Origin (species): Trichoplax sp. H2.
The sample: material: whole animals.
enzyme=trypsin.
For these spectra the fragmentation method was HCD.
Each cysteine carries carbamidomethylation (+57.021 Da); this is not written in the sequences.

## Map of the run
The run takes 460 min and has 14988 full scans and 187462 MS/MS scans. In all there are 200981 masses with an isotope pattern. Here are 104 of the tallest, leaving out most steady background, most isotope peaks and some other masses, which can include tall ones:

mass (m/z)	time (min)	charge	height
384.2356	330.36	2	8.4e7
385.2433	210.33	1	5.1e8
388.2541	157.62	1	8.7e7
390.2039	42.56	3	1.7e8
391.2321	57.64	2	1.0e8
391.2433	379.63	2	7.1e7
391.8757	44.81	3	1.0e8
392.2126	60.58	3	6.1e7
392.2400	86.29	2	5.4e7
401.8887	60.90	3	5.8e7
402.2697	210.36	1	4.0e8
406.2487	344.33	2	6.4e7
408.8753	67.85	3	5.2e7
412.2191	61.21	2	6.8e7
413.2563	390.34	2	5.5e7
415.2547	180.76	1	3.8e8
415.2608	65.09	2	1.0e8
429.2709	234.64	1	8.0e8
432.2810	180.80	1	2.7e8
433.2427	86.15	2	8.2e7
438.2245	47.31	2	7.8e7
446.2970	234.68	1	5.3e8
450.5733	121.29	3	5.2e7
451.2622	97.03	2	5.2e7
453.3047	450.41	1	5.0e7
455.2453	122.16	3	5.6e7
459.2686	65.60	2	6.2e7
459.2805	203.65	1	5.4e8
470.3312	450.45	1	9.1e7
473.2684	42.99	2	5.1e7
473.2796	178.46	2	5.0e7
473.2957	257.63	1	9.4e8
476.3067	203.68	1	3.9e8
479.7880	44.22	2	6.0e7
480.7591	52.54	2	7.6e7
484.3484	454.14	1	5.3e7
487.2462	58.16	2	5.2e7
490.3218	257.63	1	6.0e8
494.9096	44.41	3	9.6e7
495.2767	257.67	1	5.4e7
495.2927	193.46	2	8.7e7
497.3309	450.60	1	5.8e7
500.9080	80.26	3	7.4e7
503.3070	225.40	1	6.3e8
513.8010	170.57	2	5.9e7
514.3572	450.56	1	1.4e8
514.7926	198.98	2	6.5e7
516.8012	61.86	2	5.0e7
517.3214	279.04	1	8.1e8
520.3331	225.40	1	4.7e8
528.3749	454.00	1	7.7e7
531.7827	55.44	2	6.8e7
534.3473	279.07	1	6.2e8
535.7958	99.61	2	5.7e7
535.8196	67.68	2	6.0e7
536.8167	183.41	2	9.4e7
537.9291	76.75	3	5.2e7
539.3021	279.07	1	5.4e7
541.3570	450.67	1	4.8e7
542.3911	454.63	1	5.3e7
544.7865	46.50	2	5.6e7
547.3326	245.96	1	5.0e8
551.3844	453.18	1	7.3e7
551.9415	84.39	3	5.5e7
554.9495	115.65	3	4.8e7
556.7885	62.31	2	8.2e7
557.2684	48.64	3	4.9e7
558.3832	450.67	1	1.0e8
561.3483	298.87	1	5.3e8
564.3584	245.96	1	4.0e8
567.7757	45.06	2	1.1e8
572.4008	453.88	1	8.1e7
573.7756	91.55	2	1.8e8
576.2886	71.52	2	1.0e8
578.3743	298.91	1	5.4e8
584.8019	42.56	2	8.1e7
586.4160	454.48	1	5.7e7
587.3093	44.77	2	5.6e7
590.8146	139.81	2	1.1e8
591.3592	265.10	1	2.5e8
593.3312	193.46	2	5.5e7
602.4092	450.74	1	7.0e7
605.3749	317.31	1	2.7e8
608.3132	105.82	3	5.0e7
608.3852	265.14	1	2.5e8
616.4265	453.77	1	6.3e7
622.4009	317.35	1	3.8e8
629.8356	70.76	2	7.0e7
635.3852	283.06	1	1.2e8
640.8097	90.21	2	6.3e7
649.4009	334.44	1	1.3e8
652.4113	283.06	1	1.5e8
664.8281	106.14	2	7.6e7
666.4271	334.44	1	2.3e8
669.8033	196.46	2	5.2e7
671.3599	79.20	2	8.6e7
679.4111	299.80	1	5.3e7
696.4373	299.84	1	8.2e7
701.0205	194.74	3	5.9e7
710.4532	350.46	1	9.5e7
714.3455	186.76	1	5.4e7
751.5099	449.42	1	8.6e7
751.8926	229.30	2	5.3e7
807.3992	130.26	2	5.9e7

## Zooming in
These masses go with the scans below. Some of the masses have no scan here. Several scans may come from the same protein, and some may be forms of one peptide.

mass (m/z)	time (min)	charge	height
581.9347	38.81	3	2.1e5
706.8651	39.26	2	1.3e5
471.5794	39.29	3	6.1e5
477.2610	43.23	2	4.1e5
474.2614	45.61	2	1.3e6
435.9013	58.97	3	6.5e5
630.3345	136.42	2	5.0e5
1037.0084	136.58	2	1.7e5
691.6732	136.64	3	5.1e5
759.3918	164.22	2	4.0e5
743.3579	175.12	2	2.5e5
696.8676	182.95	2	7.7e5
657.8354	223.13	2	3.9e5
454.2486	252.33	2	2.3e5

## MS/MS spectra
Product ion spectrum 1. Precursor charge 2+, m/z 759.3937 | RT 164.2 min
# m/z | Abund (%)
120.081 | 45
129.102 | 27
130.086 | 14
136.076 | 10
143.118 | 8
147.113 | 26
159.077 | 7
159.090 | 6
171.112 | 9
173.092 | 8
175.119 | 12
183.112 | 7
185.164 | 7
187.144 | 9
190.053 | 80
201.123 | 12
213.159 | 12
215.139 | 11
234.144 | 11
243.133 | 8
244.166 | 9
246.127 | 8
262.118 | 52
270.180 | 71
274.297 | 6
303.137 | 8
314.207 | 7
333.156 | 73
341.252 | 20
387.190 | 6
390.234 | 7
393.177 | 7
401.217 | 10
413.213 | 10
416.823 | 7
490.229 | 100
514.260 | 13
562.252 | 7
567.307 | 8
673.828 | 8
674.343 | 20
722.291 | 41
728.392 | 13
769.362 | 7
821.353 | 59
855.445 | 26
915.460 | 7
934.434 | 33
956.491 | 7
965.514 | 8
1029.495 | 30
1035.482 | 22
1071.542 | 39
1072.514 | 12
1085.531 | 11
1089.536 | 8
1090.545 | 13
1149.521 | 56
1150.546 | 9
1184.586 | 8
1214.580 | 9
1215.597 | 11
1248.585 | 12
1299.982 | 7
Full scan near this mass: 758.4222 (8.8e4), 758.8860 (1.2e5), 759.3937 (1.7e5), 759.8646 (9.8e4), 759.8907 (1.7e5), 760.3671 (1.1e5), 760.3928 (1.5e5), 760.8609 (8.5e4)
What each peak is:
143.118: a2
171.112: b2
175.119: y1
270.180: b3
314.207: int(TIV)
562.252: y5
567.307: b6-NH3
674.343: y12 2+
722.291: y6
821.353: y7
934.434: y8
1035.482: y9
1149.521: y10
1248.585: y11
Assignment: LGVVNTIVCSENGR (confident)

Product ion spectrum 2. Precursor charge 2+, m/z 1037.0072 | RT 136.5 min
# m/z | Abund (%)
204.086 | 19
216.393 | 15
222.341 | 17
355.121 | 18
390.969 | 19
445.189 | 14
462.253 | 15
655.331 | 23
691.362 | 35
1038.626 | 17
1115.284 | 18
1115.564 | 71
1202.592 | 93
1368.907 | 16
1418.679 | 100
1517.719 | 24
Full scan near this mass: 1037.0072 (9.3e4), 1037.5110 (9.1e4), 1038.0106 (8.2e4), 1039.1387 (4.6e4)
What each peak is:
462.253: y4
655.331: b6
691.362: y6
1115.564: y10
1202.592: y11
1418.679: y13
1517.719: y14
Assignment: IAQENVSESPNNVTQSLDK (probable)

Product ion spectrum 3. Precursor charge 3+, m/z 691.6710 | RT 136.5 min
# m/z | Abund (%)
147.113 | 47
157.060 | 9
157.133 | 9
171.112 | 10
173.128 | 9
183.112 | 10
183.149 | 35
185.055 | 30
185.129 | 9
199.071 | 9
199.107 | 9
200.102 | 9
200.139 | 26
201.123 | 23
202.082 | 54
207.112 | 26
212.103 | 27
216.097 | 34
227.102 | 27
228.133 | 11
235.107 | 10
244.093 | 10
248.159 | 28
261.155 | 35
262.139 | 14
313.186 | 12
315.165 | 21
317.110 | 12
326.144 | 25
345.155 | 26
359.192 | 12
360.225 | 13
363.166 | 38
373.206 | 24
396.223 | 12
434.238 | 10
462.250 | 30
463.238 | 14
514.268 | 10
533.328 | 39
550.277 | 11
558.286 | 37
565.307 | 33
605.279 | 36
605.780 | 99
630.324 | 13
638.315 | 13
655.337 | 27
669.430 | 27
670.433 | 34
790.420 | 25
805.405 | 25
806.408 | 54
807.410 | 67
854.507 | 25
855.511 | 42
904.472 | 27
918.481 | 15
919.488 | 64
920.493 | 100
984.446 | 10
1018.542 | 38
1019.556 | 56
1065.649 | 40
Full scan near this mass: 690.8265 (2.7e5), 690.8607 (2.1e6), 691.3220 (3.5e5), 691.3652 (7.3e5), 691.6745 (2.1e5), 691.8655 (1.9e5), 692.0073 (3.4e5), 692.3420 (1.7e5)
What each peak is:
147.113: y1
157.133: a2
185.129: b2
262.139: y2
313.186: b3
462.250: y4
558.286: y10 2+
638.315: b6-NH3
655.337: b6
790.420: y7
904.472: y8
Assignment: IAQENVSESPNNVTQSLDK (probable)

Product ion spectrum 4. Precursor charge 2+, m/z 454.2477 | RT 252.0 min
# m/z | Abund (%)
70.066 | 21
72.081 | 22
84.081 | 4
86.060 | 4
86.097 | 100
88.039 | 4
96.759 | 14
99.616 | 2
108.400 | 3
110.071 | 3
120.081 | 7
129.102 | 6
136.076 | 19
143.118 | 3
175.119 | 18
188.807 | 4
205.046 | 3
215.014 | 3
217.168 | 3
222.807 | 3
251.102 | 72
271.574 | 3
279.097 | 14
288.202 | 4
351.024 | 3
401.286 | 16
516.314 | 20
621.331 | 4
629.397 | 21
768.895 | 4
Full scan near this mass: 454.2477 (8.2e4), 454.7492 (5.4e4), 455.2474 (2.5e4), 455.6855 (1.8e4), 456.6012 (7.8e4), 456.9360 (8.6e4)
What each peak is:
86.097: imm(L/I)
88.039: a1
136.076: imm(Y)
175.119: y1
251.102: a2
279.097: b2
288.202: y2
401.286: y3
516.314: y4
629.397: y5
Assignment: DYLDLLR (probable)

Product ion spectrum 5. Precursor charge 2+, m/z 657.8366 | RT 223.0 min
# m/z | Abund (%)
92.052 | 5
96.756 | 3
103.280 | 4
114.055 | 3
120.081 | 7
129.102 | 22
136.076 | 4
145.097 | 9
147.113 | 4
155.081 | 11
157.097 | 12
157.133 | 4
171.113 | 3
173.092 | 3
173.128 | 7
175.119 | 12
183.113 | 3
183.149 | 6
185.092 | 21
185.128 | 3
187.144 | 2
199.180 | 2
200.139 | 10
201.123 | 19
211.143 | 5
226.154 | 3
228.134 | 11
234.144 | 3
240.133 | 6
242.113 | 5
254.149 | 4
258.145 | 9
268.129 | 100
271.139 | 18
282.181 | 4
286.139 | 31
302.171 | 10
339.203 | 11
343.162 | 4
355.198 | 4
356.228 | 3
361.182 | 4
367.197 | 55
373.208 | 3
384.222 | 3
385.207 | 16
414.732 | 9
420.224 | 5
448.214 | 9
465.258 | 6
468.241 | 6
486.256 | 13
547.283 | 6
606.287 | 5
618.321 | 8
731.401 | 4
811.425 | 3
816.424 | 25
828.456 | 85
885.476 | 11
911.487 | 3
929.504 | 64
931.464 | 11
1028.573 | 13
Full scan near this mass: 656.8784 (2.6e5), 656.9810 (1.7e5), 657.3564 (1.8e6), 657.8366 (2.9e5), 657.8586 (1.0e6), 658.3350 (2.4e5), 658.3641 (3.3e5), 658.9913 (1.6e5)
What each peak is:
129.102: a2
147.113: y1
157.097: b2
234.144: y2
271.139: b3
343.162: int(NLD)
356.228: a4
367.197: b4-NH3
384.222: b4
420.224: y3
606.287: y5
816.424: y7
Assignment: GVNLDPIGEWSK (confident)

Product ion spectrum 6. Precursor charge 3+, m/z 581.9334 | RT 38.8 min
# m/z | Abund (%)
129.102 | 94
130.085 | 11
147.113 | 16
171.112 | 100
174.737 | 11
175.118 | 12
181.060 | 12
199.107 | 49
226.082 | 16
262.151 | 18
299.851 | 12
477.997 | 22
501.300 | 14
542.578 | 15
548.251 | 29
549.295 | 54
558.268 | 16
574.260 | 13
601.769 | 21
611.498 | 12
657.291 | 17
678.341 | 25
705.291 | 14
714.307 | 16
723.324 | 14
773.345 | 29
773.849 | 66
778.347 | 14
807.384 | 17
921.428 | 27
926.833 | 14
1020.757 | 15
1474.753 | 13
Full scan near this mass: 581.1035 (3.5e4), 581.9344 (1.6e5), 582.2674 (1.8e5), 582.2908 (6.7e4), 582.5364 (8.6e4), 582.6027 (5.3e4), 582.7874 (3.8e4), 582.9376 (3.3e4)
What each peak is:
171.112: a2
175.118: y1
199.107: b2
262.151: y2
548.251: y15 3+
549.295: y5
601.769: y11 2+
657.291: y12-NH3 2+
678.341: y6
714.307: y13-NH3 2+
773.345: y14 2+
807.384: y7
921.428: y8
Assignment: TPTNQSGHNEESSISR (confident)

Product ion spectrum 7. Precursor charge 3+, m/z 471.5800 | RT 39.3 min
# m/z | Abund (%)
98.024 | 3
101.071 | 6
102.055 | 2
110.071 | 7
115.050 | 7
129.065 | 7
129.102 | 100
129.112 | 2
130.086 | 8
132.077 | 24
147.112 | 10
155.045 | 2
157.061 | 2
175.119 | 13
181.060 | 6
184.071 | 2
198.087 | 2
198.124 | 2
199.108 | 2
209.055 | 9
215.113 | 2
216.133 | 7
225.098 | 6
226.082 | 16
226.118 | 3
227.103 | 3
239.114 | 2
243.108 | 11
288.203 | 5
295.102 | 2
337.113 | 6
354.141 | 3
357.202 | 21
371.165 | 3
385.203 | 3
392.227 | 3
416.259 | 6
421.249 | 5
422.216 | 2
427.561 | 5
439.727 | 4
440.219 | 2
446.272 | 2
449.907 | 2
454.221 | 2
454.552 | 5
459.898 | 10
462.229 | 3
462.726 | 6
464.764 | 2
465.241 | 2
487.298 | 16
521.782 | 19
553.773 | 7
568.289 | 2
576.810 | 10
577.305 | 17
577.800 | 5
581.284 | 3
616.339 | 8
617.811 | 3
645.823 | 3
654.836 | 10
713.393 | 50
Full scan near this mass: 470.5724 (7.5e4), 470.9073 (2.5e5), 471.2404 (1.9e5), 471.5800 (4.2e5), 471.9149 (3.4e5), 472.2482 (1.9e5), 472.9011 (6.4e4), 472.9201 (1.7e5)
What each peak is:
101.071: imm(Q)
102.055: imm(E)
129.112: imm(R)
175.119: y1
198.124: int(SK-H2O)
199.108: int(PE-CO)
215.113: a2
216.133: int(SK)
225.098: b2-H2O
226.082: b2-NH3
227.103: int(PE)
243.108: b2
288.203: y2
354.141: b3-NH3
357.202: y6 2+
371.165: b3
416.259: y3
421.249: y7 2+
464.764: y8 2+
487.298: y4
521.782: y9 2+
576.810: y10-H2O 2+
577.305: y10-NH3 2+
616.339: y5
713.393: y6
Assignment: NQQNSKPEAQLR (confident)

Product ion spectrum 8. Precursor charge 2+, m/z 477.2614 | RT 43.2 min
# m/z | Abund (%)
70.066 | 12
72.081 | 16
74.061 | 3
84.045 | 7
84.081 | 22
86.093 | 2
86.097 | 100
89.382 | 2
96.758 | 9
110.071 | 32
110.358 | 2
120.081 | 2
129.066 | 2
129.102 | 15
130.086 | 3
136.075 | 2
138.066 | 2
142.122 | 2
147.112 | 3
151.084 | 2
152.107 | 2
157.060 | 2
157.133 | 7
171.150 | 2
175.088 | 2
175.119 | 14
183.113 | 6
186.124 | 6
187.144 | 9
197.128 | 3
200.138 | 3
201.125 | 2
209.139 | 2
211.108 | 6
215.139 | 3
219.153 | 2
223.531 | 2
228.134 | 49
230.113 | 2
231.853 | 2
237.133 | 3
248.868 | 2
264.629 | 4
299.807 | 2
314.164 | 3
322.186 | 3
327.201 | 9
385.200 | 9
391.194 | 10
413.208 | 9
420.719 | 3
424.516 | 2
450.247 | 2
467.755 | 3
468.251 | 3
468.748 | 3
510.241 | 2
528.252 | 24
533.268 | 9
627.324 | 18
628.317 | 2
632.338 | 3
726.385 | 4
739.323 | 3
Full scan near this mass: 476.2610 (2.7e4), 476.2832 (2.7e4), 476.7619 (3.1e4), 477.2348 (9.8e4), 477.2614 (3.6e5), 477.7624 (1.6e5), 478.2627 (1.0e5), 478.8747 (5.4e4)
What each peak is:
72.081: imm(V)
84.045: imm(E-H2O)
86.097: imm(L/I)
110.071: imm(H)
175.119: y1
200.138: a2
209.139: int(VH-CO)
211.108: b2-NH3
228.134: b2
237.133: int(VH)
264.629: y4 2+
314.164: y5 2+
327.201: b3
391.194: y3
420.719: y7 2+
450.247: int(NVVH)
468.251: p-H2O 2+
468.748: p-NH3 2+
510.241: y4-H2O
528.252: y4
627.324: y5
726.385: y6
Assignment: LNVVHSER (confident)

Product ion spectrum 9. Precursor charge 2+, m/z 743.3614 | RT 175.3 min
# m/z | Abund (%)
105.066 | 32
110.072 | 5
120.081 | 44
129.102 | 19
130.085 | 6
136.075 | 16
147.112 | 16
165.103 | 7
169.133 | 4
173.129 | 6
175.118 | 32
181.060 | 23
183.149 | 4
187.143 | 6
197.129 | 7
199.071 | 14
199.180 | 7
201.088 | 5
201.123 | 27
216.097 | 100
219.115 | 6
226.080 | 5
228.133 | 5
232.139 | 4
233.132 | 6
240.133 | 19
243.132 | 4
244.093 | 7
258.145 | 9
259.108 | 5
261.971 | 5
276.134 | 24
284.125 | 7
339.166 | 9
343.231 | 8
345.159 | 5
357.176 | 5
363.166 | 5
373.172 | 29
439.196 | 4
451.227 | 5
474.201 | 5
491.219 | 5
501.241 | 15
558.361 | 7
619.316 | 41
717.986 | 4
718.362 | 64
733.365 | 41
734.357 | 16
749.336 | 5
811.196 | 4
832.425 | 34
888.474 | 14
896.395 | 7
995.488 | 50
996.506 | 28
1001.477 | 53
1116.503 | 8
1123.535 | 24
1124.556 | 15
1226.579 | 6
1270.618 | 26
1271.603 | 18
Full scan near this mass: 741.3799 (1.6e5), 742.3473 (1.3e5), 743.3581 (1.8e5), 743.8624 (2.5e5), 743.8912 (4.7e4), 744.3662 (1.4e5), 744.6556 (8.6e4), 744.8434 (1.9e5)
What each peak is:
120.081: imm(F)
136.075: imm(Y)
175.118: y1
199.071: b2-NH3
216.097: b2
276.134: int(QF)
345.159: b3-H2O
363.166: b3
439.196: int(FQY)
451.227: y3
474.201: b4-NH3
491.219: b4
619.316: y5
733.365: y6
734.357: p-H2O 2+
832.425: y7
995.488: y8
1123.535: y9
1270.618: y10
Assignment: SQFQYVNPAFER (confident)

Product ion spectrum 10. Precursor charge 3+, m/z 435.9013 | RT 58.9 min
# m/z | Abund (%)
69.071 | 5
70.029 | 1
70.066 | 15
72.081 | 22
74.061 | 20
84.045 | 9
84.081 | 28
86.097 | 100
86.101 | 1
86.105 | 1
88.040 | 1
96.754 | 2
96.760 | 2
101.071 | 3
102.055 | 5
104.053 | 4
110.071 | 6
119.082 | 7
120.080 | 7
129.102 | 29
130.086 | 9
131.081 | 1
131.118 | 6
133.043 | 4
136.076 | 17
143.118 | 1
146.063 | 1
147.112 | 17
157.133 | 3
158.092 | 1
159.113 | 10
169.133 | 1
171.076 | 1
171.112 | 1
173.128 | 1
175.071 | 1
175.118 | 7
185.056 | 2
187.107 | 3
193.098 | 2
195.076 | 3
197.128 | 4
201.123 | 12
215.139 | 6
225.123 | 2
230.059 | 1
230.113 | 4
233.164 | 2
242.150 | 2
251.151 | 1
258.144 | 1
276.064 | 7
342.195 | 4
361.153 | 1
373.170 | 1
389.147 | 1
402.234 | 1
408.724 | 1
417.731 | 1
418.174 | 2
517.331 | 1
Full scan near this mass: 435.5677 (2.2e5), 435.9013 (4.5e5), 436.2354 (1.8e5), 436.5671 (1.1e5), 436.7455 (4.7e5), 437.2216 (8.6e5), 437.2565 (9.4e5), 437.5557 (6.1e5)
What each peak is: nothing assigned
Assignment: no confident match

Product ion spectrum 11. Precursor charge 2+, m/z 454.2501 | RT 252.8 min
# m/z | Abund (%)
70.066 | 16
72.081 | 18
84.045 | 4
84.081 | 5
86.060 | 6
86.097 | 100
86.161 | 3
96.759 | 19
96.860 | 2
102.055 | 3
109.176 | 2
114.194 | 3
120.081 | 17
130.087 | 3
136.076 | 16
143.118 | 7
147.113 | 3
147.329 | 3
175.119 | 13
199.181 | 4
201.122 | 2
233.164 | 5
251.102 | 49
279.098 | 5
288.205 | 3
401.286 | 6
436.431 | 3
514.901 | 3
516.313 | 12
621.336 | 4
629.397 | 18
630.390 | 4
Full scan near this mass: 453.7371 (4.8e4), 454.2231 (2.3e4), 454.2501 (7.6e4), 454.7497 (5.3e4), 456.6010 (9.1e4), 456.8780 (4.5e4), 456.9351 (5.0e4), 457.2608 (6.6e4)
Same precursor as scan 4. Shared peaks include scan 4's b2, y1, y2, y3, y4 and y5.
What each peak is:
86.097: imm(L/I)
136.076: imm(Y)
175.119: y1
251.102: a2
279.098: b2
288.205: y2
401.286: y3
516.313: y4
629.397: y5
Assignment: DYLDLLR (probable)

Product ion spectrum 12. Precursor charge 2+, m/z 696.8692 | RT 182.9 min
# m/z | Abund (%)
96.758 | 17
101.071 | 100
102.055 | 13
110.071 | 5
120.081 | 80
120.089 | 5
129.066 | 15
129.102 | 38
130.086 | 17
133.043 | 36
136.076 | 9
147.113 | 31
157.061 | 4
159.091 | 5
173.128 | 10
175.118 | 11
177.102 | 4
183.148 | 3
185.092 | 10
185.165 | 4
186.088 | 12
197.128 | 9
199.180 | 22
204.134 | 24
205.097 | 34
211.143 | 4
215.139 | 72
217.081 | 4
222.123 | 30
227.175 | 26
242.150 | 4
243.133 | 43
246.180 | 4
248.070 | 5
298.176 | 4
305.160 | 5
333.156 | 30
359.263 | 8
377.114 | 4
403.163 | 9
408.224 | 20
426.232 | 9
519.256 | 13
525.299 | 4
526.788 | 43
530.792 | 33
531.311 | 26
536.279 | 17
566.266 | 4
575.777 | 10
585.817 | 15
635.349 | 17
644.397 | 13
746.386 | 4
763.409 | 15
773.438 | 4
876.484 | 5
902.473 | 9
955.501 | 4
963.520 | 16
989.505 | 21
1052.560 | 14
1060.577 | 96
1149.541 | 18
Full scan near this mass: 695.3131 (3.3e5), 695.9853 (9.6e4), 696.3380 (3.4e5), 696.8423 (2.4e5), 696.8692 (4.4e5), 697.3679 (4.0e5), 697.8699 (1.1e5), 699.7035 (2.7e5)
What each peak is:
101.071: imm(Q)
120.081: imm(F)
129.102: y1-H2O
130.086: y1-NH3
147.113: y1
177.102: a2
204.134: y2
205.097: b2
298.176: int(PSI)
305.160: a3
333.156: b3
408.224: y4
426.232: int(QPSI)
519.256: y5-NH3
525.299: int(PSIQV)
530.792: y10 2+
536.279: y5
585.817: y11-H2O 2+
635.349: y6
746.386: y7-NH3
763.409: y7
876.484: y8
963.520: y9
1060.577: y10
Assignment: FGQPSIQVQGFGK (likely)

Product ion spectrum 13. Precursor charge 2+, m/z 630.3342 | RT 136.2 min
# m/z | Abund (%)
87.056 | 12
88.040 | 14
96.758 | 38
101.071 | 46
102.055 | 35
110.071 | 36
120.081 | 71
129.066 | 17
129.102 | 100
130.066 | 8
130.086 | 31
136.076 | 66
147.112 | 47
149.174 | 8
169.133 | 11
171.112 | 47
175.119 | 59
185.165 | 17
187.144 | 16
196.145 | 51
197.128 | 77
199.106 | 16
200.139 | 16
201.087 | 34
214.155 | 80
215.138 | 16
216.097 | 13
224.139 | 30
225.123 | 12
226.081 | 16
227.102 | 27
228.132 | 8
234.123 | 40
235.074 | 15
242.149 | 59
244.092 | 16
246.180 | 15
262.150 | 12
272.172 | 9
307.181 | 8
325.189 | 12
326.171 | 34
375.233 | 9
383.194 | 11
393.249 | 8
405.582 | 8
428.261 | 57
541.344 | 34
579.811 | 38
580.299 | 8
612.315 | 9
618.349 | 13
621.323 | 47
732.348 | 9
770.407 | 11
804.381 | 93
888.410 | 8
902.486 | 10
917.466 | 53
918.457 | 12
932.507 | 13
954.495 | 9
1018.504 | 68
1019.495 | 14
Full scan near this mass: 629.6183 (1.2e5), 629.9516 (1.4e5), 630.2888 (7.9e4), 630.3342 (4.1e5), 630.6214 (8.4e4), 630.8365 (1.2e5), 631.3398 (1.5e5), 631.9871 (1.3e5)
What each peak is:
87.056: imm(N)
101.071: a1
102.055: imm(E)
175.119: y1
214.155: a2
224.139: b2-H2O
225.123: b2-NH3
242.149: b2
262.150: y2
325.189: b3-H2O
326.171: b3-NH3
375.233: y3
621.323: p-H2O 2+
804.381: y7
917.466: y8
1018.504: y9
Assignment: QLTLGENELSR (confident)

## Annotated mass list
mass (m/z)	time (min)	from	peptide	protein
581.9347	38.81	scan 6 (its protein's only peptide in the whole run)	TPTNQSGHNEESSISR	SGF29 C-terminal domain-containing protein (B3SAN3) (rests on one peptide)
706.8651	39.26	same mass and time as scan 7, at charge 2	NQQNSKPEAQLR	C2 domain-containing protein (B3RSR1)
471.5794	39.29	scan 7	NQQNSKPEAQLR	C2 domain-containing protein (B3RSR1)
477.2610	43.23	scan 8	LNVVHSER	3',5'-cyclic-AMP phosphodiesterase (B3RT43)
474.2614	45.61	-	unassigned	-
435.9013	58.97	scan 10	unassigned	-
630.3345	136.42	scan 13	QLTLGENELSR	C2 domain-containing protein (B3RSR1)
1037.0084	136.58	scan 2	IAQENVSESPNNVTQSLDK	3',5'-cyclic-AMP phosphodiesterase (B3RT43)
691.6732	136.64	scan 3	IAQENVSESPNNVTQSLDK	3',5'-cyclic-AMP phosphodiesterase (B3RT43)
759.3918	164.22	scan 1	LGVVNTIVCSENGR	SAM-dependent MTase RsmB/NOP-type domain-containing protein (B3RZP1)
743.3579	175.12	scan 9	SQFQYVNPAFER	3',5'-cyclic-AMP phosphodiesterase (B3RT43)
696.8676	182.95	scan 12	FGQPSIQVQGFGK (uncertain)	-
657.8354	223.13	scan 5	GVNLDPIGEWSK	SAM-dependent MTase RsmB/NOP-type domain-containing protein (B3RZP1)
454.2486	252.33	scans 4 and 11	DYLDLLR	SAM-dependent MTase RsmB/NOP-type domain-containing protein (B3RZP1)

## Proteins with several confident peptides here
- Scans 1, 4, 5 and 11: 3 peptides of SAM-dependent MTase RsmB/NOP-type domain-containing protein (TRIADDRAFT_26585, B3RZP1, Trichoplax adhaerens). These scans cover residues 42-48, 109-120 and 209-222 of its 389 residues.
- Scans 2, 3, 8 and 9: 3 peptides of 3',5'-cyclic-AMP phosphodiesterase (TRIADDRAFT_54830, B3RT43, Trichoplax adhaerens). These scans cover residues 35-42, 165-176 and 302-320 of its 743 residues.
- Scans 7 and 13: 2 peptides of C2 domain-containing protein (TRIADDRAFT_22183, B3RSR1, Trichoplax adhaerens). These scans cover residues 699-709 and 780-791 of its 962 residues.